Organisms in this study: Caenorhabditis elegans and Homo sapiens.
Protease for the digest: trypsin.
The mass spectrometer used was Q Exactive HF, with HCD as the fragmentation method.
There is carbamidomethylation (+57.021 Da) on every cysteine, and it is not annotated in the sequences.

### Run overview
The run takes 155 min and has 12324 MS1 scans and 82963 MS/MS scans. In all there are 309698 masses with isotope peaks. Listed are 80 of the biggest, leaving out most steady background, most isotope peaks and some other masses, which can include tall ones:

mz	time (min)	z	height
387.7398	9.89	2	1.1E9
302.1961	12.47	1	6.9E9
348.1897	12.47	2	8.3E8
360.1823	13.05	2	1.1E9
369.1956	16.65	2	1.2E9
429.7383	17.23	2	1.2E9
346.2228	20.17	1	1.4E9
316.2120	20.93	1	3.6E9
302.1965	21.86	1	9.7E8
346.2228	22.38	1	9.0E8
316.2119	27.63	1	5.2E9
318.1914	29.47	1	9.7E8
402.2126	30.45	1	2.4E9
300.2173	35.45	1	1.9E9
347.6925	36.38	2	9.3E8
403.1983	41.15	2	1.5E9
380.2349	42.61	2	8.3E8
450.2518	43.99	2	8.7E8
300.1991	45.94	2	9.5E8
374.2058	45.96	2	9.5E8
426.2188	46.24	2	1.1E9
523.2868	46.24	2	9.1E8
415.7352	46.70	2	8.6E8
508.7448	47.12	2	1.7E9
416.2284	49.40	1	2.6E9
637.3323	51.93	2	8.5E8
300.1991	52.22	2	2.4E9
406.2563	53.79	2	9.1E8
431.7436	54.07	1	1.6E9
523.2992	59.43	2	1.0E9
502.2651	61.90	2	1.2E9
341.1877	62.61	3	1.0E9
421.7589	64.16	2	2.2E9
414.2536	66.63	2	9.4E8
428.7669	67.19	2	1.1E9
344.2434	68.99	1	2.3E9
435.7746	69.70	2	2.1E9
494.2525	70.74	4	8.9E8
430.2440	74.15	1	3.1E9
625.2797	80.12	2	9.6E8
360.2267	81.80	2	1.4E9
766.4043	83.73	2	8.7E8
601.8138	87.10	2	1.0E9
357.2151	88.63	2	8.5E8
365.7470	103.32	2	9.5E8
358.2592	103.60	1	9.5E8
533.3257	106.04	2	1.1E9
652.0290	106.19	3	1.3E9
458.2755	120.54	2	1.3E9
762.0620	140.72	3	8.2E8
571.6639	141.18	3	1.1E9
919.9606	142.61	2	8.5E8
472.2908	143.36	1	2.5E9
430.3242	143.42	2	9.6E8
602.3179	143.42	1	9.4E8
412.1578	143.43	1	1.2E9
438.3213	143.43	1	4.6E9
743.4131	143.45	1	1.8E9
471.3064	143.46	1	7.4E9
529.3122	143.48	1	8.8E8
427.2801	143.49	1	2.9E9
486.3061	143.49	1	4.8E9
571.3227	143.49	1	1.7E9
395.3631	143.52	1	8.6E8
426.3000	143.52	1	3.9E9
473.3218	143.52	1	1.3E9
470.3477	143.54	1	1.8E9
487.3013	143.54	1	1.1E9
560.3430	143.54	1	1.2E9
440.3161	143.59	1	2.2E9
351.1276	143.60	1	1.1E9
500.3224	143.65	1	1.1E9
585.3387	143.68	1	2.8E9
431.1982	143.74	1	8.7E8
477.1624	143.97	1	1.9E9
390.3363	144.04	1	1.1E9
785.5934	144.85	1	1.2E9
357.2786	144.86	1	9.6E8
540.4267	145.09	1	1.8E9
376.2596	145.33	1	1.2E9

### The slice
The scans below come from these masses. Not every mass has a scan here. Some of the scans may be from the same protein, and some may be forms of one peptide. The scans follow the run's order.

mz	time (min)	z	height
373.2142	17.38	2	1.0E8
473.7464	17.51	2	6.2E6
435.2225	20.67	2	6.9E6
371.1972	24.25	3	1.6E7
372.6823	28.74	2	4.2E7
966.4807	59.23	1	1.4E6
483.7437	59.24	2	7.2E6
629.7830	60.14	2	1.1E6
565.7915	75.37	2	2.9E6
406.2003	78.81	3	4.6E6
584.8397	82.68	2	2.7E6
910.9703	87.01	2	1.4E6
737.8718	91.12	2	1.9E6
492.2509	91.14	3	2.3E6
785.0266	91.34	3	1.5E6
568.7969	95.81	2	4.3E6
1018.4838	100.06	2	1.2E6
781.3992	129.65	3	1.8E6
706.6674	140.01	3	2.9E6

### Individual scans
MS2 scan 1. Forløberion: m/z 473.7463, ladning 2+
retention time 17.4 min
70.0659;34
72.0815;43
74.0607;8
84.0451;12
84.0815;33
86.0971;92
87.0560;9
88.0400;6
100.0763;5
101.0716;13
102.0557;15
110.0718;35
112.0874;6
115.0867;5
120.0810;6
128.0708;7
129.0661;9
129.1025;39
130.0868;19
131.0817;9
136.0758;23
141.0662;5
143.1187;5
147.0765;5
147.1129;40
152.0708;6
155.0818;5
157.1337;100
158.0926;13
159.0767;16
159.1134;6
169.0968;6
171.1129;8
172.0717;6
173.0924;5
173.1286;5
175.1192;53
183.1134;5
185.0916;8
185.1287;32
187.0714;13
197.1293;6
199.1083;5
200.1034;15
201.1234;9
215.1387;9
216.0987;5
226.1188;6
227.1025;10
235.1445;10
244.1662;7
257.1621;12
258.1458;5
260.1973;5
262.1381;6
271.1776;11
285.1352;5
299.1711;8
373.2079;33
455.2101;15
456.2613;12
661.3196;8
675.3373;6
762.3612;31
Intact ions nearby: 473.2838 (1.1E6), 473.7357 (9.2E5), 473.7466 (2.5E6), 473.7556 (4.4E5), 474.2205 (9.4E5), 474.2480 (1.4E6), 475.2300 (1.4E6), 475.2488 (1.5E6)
Interpreted peaks:
  70.0659 imm. P
  74.0607 imm. T
  84.0451 imm. E-H2O
  84.0815 imm. K-NH3
  86.0971 imm. L/I
  87.0560 imm. N
  102.0557 imm. E
  129.1025 y1-H2O
  130.0868 y1-NH3
  147.1129 y1
  157.1337 a2
  185.1287 b2
  244.1662 a3
  258.1458 y2-H2O
  373.2079 y3
  675.3373 y6
  762.3612 y7
Top candidate: ALSSTNPEK
Confidence: highly likely, 85%
Also possible: ALSDADVQK - less likely, 10%

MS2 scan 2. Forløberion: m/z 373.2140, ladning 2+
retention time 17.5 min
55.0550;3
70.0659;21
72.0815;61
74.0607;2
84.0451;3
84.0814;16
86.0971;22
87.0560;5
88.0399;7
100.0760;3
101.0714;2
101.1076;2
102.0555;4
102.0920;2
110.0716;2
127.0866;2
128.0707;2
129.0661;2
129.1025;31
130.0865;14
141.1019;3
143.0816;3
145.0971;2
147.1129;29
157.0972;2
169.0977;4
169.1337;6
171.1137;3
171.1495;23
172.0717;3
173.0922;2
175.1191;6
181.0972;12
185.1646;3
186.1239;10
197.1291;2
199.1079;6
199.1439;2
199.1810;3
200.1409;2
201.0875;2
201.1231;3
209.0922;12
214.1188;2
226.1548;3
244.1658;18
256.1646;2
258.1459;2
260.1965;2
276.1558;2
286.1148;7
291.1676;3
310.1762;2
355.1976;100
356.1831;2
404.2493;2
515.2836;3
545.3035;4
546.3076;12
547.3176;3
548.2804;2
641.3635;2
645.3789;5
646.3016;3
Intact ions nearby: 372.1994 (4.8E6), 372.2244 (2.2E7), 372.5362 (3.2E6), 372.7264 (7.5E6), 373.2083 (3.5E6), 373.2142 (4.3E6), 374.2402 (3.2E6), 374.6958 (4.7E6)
Interpreted peaks: no ion series assigned
Top candidate: not identified

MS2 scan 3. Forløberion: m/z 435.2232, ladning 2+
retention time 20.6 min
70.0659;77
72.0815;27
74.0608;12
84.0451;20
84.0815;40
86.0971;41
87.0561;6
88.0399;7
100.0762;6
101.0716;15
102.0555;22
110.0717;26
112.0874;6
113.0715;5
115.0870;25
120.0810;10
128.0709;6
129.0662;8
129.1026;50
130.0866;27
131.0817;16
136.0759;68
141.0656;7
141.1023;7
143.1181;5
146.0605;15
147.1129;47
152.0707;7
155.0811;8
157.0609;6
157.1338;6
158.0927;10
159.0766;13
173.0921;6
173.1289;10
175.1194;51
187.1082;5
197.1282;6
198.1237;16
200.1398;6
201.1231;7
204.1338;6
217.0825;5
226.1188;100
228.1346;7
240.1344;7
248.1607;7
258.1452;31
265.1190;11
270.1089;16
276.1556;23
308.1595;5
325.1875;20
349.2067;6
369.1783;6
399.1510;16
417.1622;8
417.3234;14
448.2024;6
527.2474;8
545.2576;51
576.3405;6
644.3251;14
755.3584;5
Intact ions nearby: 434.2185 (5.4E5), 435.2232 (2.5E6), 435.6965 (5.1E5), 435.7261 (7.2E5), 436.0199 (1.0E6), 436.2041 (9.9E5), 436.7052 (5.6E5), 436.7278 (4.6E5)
Interpreted peaks:
  70.0659 imm. P
  72.0815 imm. V
  84.0451 imm. E-H2O
  84.0815 imm. K-NH3
  88.0399 imm. D
  101.0716 imm. Q
  102.0555 imm. E
  129.1026 y1-H2O
  130.0866 y1-NH3
  147.1129 y1
  155.0811 internal PG
  197.1282 internal VP
  198.1237 a2
  200.1398 internal QV-CO
  226.1188 b2
  228.1346 internal QV
  258.1452 y2-H2O
  270.1089 internal PGD
  276.1556 y2
  308.1595 b3-NH3
  325.1875 b3
  369.1783 internal VPGD
  399.1510 internal PGDE
  448.2024 y4
  527.2474 y5-H2O
  545.2576 y5
  644.3251 y6
  755.3584 y7-NH3
Top candidate: PQVPGDEK
Confidence: almost certain, 99%

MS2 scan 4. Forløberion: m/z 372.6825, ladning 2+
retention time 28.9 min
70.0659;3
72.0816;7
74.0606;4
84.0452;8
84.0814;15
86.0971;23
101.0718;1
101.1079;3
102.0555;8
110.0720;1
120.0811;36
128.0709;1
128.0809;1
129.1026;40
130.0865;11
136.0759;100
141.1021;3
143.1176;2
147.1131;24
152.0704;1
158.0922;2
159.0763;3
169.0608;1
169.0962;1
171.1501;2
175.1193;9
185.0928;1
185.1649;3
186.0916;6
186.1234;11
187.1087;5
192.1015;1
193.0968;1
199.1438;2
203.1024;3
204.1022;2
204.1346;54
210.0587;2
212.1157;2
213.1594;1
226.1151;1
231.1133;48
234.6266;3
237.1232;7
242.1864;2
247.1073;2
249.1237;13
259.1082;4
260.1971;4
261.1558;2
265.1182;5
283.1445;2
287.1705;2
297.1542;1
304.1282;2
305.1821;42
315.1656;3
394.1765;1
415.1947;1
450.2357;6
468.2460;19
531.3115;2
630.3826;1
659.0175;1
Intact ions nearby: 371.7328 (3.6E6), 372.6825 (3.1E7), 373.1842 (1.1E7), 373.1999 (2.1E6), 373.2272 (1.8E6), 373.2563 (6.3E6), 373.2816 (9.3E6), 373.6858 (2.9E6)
Interpreted peaks: no ion series assigned
Top candidate: unassigned

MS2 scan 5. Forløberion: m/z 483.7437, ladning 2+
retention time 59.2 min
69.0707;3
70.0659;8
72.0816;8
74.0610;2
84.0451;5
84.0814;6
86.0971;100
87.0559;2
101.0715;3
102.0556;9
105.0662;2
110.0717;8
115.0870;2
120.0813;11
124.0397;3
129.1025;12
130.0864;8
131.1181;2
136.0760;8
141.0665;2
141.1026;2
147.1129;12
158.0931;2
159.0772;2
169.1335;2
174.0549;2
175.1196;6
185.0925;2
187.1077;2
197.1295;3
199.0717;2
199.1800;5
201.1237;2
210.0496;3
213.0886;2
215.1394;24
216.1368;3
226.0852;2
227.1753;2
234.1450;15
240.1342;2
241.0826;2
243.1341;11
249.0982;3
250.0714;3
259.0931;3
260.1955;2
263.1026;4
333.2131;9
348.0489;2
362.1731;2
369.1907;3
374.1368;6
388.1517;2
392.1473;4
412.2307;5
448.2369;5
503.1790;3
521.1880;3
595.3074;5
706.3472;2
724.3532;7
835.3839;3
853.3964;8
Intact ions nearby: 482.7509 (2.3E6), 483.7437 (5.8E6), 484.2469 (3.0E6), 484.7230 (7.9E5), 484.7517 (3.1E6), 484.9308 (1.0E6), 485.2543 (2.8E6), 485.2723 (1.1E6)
Interpreted peaks:
  72.0816 imm. V
  84.0451 imm. E-H2O
  84.0814 imm. K-NH3
  86.0971 imm. L/I
  102.0556 imm. E
  120.0813 imm. F
  129.1025 y1-H2O
  130.0864 y1-NH3
  147.1129 y1
  187.1077 internal VS
  215.1394 a2
  216.1368 y2-H2O
  234.1450 y2
  241.0826 internal EE-H2O
  243.1341 b2
  259.0931 internal EE
  263.1026 internal FD
  333.2131 y3
  362.1731 internal FDV
  374.1368 internal EFD-H2O
  392.1473 internal EFD
  448.2369 y4
  521.1880 internal EEFD
  595.3074 y5
  706.3472 y6-H2O
  724.3532 y6
  835.3839 y7-H2O
  853.3964 y7
Top candidate: IEEFDVSK
Confidence: almost certain, 99%

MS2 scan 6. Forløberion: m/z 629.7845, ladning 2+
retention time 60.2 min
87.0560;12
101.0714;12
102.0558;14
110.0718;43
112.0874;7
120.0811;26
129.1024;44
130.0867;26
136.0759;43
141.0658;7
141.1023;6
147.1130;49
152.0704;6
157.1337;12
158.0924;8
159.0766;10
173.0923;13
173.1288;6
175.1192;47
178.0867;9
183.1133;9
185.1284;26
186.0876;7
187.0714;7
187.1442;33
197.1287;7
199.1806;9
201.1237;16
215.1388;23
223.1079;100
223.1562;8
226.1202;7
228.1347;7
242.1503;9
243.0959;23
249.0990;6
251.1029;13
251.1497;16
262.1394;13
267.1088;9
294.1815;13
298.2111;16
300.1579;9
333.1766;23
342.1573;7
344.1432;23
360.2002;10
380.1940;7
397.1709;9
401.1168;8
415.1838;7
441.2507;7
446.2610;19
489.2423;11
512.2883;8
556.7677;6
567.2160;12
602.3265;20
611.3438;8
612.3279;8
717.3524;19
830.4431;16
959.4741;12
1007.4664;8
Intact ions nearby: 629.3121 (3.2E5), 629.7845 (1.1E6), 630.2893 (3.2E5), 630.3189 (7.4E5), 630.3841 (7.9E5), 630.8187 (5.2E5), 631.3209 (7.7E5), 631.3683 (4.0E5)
Interpreted peaks:
  87.0560 imm. N
  102.0558 imm. E
  110.0718 imm. H
  120.0811 imm. F
  129.1024 y1-H2O
  130.0867 y1-NH3
  136.0759 imm. Y
  147.1130 y1
  223.1079 a2
  251.1029 b2
  294.1815 y2
  441.2507 y3
  512.2883 y4
  1007.4664 y8
Top candidate: SYNDEHAFFK with an M+1 precursor
Confidence: almost certain, 99%

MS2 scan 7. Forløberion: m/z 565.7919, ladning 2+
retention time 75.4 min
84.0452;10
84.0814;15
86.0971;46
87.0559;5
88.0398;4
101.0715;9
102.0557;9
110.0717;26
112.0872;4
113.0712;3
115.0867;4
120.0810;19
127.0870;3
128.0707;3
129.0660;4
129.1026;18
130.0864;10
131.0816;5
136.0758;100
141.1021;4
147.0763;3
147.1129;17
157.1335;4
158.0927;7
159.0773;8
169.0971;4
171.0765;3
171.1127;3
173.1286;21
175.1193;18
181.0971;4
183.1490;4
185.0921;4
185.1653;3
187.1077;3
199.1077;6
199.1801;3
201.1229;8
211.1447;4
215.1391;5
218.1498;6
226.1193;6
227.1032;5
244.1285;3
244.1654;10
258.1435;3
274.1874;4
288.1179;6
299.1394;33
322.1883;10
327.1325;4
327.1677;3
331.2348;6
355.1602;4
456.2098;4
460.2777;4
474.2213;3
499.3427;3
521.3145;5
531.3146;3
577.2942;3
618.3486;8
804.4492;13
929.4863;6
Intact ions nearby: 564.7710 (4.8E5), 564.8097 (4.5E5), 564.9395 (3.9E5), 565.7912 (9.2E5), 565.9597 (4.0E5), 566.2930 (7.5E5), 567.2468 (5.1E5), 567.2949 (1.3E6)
Interpreted peaks:
  84.0452 imm. E-H2O
  84.0814 imm. K-NH3
  86.0971 imm. L/I
  102.0557 imm. E
  129.1026 y1-H2O
  130.0864 y1-NH3
  131.0816 internal SA-CO
  136.0758 imm. Y
  147.1129 y1
  159.0773 internal SA
  169.0971 internal SV-H2O
  187.1077 internal SV
  201.1229 y2-NH3
  218.1498 y2
  258.1435 internal VSA
  288.1179 internal SAE
  299.1394 a2
  327.1325 b2
  331.2348 y3
  460.2777 y4
  531.3146 y5
  618.3486 y6
  804.4492 y8
Top candidate: YYSVSAELAK
Confidence: almost certain, 99%

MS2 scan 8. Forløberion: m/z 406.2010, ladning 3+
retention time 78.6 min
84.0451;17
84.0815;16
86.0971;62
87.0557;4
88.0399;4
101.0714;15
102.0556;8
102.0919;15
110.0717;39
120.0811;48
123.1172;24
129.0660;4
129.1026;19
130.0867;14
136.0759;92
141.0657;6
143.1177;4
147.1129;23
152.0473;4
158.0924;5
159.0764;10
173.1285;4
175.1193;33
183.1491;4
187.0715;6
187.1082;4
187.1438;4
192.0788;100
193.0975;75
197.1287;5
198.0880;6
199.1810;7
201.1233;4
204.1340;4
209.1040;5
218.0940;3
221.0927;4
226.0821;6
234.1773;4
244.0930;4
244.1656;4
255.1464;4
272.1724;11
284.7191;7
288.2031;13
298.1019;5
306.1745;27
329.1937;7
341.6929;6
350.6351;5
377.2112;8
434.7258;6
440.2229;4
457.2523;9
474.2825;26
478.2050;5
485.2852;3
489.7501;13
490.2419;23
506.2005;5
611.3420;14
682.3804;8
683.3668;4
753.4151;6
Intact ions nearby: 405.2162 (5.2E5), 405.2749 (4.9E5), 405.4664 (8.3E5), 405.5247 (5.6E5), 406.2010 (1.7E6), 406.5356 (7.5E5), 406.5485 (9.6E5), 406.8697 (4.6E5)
Interpreted peaks:
  84.0451 imm. Q-NH3
  86.0971 imm. L/I
  88.0399 imm. D
  101.0714 imm. Q
  110.0717 imm. H
  136.0759 imm. Y
  158.0924 y1-NH3
  159.0764 internal DA-CO
  175.1193 y1
  187.0715 internal DA
  193.0975 a2
  209.1040 internal AH
  221.0927 b2
  244.0930 internal QD
  288.2031 y2
  306.1745 y4^2+
  341.6929 y5^2+
  377.2112 y6^2+
  434.7258 y7^2+
  457.2523 y3-NH3
  474.2825 y3
  489.7501 y8-H2O^2+
  490.2419 y8-NH3^2+
  611.3420 y4
  682.3804 y5
  753.4151 y6
Top candidate: GYQDAAHWLR
Confidence: almost certain, 99%

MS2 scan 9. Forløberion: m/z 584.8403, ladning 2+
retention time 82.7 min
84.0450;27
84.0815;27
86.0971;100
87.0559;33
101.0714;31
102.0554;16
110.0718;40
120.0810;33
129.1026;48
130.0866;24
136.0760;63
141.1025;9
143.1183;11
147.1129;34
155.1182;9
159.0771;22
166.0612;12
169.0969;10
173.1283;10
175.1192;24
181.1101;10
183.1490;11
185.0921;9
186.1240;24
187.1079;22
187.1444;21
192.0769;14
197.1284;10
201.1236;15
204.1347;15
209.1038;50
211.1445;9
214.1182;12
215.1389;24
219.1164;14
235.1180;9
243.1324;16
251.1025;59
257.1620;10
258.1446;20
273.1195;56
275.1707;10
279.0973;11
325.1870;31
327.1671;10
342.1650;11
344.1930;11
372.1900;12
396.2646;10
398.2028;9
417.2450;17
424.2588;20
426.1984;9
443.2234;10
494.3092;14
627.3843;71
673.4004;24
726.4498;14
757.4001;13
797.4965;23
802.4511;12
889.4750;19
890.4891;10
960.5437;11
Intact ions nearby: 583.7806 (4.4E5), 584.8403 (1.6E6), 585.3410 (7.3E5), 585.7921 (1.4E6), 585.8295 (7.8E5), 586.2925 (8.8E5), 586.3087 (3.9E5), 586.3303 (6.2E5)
Interpreted peaks:
  84.0815 imm. K-NH3
  86.0971 imm. L/I
  87.0559 imm. N
  129.1026 y1-H2O
  130.0866 y1-NH3
  147.1129 y1
  159.0771 b2
  186.1240 y2-H2O
  187.1079 y2-NH3
  204.1347 y2
  273.1195 b3
  325.1870 internal PLN
  344.1930 a4
  372.1900 b4
  417.2450 y4
  424.2588 internal VPLN
  426.1984 b5-NH3
  443.2234 b5
  627.3843 y6
  726.4498 y7
  797.4965 y8
Top candidate: TGNVAVPLNVGK
Confidence: almost certain, 99%

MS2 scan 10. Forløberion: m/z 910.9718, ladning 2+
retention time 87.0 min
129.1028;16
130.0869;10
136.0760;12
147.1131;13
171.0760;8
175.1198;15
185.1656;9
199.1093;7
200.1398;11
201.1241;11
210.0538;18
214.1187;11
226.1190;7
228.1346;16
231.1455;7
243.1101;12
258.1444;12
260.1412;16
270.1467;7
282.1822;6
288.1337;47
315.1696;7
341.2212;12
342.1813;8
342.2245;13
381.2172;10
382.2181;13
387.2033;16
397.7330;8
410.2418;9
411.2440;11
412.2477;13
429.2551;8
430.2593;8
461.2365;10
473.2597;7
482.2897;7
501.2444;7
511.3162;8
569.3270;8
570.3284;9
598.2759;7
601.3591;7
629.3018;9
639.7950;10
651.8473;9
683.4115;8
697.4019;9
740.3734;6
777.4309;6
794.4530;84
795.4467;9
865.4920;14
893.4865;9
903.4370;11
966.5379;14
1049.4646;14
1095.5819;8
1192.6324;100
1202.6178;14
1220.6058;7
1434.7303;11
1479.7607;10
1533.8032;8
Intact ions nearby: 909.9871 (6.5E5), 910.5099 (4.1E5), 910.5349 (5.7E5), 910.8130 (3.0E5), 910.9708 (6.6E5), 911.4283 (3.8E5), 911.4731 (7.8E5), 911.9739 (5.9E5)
Interpreted peaks:
  175.1198 y1
  201.1241 internal VT
  214.1187 internal VN
  226.1190 internal QP
  243.1101 internal NQ
  260.1412 a2
  270.1467 internal TAP
  288.1337 b2
  387.2033 b3
  501.2444 b4
  629.3018 b5
  651.8473 y12-H2O^2+
  697.4019 y6
  777.4309 y7-NH3
  794.4530 y7
  865.4920 y8
  966.5379 y9
  1095.5819 y10
  1192.6324 y11
  1434.7303 y13
  1533.8032 y14
Top candidate: TWVNQPETAPPPVTQR
Confidence: almost certain, 99%

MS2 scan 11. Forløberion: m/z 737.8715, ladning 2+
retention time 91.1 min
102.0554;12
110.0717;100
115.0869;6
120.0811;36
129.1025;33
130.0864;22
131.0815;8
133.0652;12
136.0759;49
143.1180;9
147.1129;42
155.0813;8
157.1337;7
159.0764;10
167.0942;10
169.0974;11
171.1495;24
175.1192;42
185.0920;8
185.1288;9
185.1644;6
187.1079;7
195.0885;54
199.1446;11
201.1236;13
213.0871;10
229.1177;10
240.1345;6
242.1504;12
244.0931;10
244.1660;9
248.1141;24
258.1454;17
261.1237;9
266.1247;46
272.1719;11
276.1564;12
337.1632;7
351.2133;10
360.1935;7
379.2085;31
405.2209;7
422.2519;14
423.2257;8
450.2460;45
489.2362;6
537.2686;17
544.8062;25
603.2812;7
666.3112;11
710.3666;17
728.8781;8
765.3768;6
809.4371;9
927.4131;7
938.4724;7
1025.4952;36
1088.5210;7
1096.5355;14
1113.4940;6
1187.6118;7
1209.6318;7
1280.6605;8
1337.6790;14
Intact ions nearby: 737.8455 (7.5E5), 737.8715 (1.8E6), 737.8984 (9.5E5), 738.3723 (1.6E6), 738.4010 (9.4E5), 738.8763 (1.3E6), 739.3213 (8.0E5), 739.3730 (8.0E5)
Interpreted peaks:
  102.0554 imm. E
  110.0717 imm. H
  120.0811 imm. F
  129.1025 y1-H2O
  130.0864 y1-NH3
  136.0759 imm. Y
  147.1129 y1
  157.1337 internal AL-CO
  167.0942 a2
  169.0974 internal AP
  185.1288 internal AL
  195.0885 b2
  201.1236 internal VE-CO
  229.1177 internal VE
  242.1504 internal GAL
  244.0931 internal EN
  248.1141 b3-H2O
  258.1454 y2-H2O
  261.1237 internal PY
  266.1247 b3
  276.1564 y2
  351.2133 a4
  360.1935 internal PYV
  379.2085 b4
  405.2209 b8^2+
  422.2519 a5
  423.2257 y3
  450.2460 b5
  489.2362 internal PYVE
  537.2686 y4
  603.2812 internal PYVEN
  666.3112 y5
  710.3666 b7
  728.8781 parent-H2O^2+
  765.3768 y6
  809.4371 b8
  938.4724 b9
  1025.4952 y8
  1096.5355 y9
  1209.6318 y10
  1280.6605 y11
  1337.6790 y12
Top candidate: HGALAPYVENFEK
Confidence: almost certain, 99%

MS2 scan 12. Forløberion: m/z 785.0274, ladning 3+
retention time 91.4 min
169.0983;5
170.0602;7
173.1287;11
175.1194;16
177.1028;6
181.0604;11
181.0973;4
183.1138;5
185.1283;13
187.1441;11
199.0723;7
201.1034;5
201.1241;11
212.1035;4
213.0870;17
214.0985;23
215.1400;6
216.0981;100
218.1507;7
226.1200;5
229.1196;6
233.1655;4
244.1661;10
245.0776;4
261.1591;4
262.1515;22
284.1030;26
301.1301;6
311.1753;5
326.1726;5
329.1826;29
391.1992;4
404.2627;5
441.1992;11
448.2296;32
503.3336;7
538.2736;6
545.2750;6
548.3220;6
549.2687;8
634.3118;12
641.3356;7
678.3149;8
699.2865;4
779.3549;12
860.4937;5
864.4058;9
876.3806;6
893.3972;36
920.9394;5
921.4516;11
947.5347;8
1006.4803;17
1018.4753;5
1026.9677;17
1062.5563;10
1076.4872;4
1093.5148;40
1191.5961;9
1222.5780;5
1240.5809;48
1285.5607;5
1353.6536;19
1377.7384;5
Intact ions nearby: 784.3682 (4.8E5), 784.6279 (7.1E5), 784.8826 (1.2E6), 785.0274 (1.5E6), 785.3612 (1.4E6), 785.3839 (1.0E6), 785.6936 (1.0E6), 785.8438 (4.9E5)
Interpreted peaks:
  284.1030 b2-NH3
  301.1301 b2
  404.2627 y3
  503.3336 y4
  779.3549 parent-NH3^3+
  860.4937 y8
  864.4058 y15^2+
  920.9394 y16^2+
  947.5347 y9
  1018.4753 y18-NH3^2+
  1026.9677 y18^2+
  1062.5563 y10
  1191.5961 y11
Top candidate: WNPDIDEEYEDSSGNVVTRK
Confidence: highly likely, 90%
Probably mixed in: SQIFSINTETGESR, charge 2, m/z 784.88; its peaks: y1 175.1194, b2 216.0981, y2 262.1515, b3 329.1826, y8 893.3972, y9 1006.4803, y10 1093.5148, y11 1240.5809

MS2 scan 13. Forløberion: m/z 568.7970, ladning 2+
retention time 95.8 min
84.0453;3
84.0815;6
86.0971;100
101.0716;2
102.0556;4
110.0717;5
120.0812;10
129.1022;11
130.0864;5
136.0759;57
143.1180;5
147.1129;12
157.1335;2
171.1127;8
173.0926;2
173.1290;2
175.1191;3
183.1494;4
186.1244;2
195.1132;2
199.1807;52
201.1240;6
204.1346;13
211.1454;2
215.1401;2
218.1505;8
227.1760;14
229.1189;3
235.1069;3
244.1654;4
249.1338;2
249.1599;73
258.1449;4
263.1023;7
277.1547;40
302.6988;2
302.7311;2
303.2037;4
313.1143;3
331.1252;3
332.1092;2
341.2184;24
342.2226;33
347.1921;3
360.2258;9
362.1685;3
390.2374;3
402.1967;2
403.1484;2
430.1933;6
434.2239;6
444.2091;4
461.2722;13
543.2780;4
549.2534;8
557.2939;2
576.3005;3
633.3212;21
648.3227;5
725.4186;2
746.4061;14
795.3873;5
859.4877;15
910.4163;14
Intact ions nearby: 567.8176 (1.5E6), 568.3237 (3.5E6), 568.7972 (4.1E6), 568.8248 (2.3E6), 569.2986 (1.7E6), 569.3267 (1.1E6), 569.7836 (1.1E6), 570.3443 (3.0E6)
Interpreted peaks:
  84.0453 imm. E-H2O
  84.0815 imm. K-NH3
  86.0971 imm. L/I
  102.0556 imm. E
  120.0812 imm. F
  129.1022 y1-H2O
  130.0864 y1-NH3
  147.1129 y1
  199.1807 a2
  201.1240 y2-NH3
  218.1505 y2
  227.1760 b2
  332.1092 internal DSE
  347.1921 y3
  362.1685 internal DFV
  403.1484 internal DSEA
  434.2239 y4
  549.2534 y5
  648.3227 y6
  795.3873 y7
  910.4163 y8
Top candidate: LIDFVDSEAK
Confidence: almost certain, 99%

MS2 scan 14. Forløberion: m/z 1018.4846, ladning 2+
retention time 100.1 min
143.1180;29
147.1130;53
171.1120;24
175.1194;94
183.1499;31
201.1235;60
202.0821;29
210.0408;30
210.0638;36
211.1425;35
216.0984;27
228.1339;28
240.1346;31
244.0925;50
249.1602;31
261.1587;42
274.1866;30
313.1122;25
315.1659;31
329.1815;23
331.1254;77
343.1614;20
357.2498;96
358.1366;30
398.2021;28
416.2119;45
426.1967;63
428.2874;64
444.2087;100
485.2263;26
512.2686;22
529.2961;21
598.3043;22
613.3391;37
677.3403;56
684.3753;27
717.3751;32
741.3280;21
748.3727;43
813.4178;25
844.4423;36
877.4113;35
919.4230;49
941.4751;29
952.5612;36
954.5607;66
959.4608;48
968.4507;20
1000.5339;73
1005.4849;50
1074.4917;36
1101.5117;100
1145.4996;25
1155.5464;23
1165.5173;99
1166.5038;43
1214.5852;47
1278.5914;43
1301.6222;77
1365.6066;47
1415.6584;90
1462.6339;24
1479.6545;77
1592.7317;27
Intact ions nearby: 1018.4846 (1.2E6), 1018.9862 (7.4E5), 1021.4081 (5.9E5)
Interpreted peaks:
  175.1194 y1
  201.1235 b2
  216.0984 internal SGA
  240.1346 b3-H2O
  244.0925 internal GAD
  274.1866 y2
  315.1659 internal INS
  329.1815 b4
  331.1254 internal SGAD
  343.1614 internal DIN
  416.2119 a5
  426.1967 b5-H2O
  444.2087 b5
  613.3391 y6-CH4SO
  677.3403 y6
  684.3753 y7-CH4SO
  741.3280 b8-NH3
  748.3727 y7
  813.4178 y8-CH4SO
  877.4113 y8
  941.4751 y9-CH4SO
  1005.4849 y9
  1101.5117 y10-CH4SO
  1165.5173 y10
  1214.5852 y11-CH4SO
  1278.5914 y11
  1301.6222 y12-CH4SO
  1365.6066 y12
  1415.6584 y13-CH4SO
  1462.6339 y13-NH3
  1479.6545 y13
  1592.7317 y14
Top candidate: ISGADINSICQEAGM(ox)QAVR
Confidence: almost certain, 99%

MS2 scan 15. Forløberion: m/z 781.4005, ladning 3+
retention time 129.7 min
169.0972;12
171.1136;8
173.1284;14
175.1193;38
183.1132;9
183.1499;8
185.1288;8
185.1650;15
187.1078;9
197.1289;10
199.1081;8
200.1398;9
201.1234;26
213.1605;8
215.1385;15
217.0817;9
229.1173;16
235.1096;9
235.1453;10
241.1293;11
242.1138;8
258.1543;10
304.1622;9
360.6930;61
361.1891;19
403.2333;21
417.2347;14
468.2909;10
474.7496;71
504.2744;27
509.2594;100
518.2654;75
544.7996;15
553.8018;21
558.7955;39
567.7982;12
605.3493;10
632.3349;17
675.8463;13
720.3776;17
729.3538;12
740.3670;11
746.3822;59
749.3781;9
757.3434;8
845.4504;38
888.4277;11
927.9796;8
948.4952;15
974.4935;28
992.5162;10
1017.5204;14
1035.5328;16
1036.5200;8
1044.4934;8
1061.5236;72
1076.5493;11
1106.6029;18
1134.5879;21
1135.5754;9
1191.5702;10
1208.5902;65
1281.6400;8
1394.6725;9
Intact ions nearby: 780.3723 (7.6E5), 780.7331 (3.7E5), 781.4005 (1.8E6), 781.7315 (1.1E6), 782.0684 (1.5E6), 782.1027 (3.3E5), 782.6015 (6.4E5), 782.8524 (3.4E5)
Interpreted peaks:
  169.0972 internal SV-H2O
  173.1284 internal TV-CO
  175.1193 y1
  183.1132 internal TV-H2O
  187.1078 internal SV
  201.1234 internal TV
  217.0817 internal SE
  229.1173 internal DL
  235.1096 internal FS
  241.1293 b2-NH3
  258.1543 b2
  304.1622 y2
  360.6930 b6^2+
  403.2333 y3
  417.2347 b7^2+
  468.2909 b4
  474.7496 b8^2+
  504.2744 y4
  509.2594 b9-H2O^2+
  518.2654 b9^2+
  558.7955 b10-H2O^2+
  567.7982 b10^2+
  605.3493 b5
  632.3349 y5
  675.8463 b12-H2O^2+
  720.3776 b6
  729.3538 y6-NH3
  740.3670 b13-H2O^2+
  746.3822 y6
  749.3781 b13^2+
  845.4504 y7
  948.4952 b8
  974.4935 y8
  1017.5204 b9-H2O
  1035.5328 b9
  1044.4934 y9-NH3
  1061.5236 y9
  1106.6029 a10
  1134.5879 b10
  1191.5702 y10-NH3
  1208.5902 y10
  1281.6400 b11
  1394.6725 y12
Top candidate: TRPLHDLDSVFSEVNQTVER
Confidence: almost certain, 99%

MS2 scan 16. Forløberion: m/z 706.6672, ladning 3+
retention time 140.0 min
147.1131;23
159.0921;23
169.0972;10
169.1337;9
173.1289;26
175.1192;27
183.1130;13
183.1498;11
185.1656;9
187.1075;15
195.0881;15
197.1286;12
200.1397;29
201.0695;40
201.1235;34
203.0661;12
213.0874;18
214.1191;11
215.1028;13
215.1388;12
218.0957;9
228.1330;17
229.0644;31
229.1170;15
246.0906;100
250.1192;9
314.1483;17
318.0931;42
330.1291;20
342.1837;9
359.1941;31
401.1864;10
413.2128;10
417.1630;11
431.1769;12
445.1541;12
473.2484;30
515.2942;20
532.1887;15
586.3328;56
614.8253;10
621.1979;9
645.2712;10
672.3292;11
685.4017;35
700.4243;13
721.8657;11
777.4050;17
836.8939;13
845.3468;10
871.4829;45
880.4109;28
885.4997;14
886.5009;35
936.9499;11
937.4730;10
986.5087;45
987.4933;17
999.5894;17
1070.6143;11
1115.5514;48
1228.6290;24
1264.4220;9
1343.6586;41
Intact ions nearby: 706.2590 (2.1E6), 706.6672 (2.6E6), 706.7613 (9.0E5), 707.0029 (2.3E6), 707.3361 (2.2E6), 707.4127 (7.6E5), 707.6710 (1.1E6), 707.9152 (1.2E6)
Interpreted peaks:
  147.1131 y1
  159.0921 imm. W
  173.1289 internal LS-CO
  183.1130 internal LS-H2O
  187.1075 internal DV-CO
  200.1397 internal NL-CO
  201.1235 internal LS
  203.0661 internal SD
  213.0874 internal PD
  215.1028 internal DV
  218.0957 a2
  228.1330 internal NL
  229.0644 b2-NH3
  229.1170 internal DL
  246.0906 b2
  318.0931 internal SDD
  330.1291 internal DDV
  359.1941 y3
  417.1630 internal SDDV
  431.1769 internal LSDD
  445.1541 internal DDVD
  515.2942 y4
  586.3328 y5
  614.8253 y10^2+
  672.3292 y11^2+
  685.4017 y6
  721.8657 y12^2+
  836.8939 y14^2+
  871.4829 y7
  880.4109 b15^2+
  936.9499 y16^2+
  986.5087 y8
  1115.5514 y9
  1228.6290 y10
  1343.6586 y11
Top candidate: MNLSDDVDLEDWVARPDK
Confidence: almost certain, 99%

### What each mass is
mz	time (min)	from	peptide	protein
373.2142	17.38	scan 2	no label	-
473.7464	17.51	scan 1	ALSSTNPEK	pri-1
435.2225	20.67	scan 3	PQVPGDEK	Phosphatidylinositol 4-kinase type 2 (Q23083)
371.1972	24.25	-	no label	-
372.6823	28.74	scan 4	no label	-
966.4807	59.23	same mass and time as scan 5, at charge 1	IEEFDVSK	pri-1
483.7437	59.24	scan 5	IEEFDVSK	pri-1
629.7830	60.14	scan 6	SYNDEHAFFK with an M+1 precursor	pri-1
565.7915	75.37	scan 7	YYSVSAELAK	prp-9
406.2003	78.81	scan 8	GYQDAAHWLR	Phosphatidylinositol 4-kinase type 2 (Q23083)
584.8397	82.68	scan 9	TGNVAVPLNVGK	pri-1
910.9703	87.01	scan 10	TWVNQPETAPPPVTQR	Phosphatidylinositol 4-kinase type 2 (Q23083)
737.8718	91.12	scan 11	HGALAPYVENFEK	pri-1
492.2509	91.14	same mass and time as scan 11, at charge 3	HGALAPYVENFEK	pri-1
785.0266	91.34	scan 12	WNPDIDEEYEDSSGNVVTRK	prp-9
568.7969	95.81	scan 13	LIDFVDSEAK	Phosphatidylinositol 4-kinase type 2 (Q23083)
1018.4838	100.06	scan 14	ISGADINSICQEAGM(ox)QAVR	rpt-3
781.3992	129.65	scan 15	TRPLHDLDSVFSEVNQTVER	prp-9
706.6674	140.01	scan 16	MNLSDDVDLEDWVARPDK	rpt-3

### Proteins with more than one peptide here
- Scans 1, 5, 6, 9 and 11: 5 peptides of DNA primase small subunit (pri-1, P34471). These scans cover residues 58-76, 336-355 and 391-403 of its 410 residues.
- Scans 3, 8, 10 and 13: 4 peptides of Phosphatidylinositol 4-kinase type 2 (CELE_ZC8.6, Q23083). These scans cover residues 266-291 and 346-363 of its 593 residues.
- Scans 7, 12 and 15: 3 peptides of Matrin-type domain-containing protein (prp-9, Q22469). These scans cover residues 50-59, 202-221 and 470-489 of its 500 residues.
- Scans 14 and 16: 2 peptides of Probable 26S proteasome regulatory subunit 6B (rpt-3, P46502). These scans cover residues 348-384 of its 414 residues.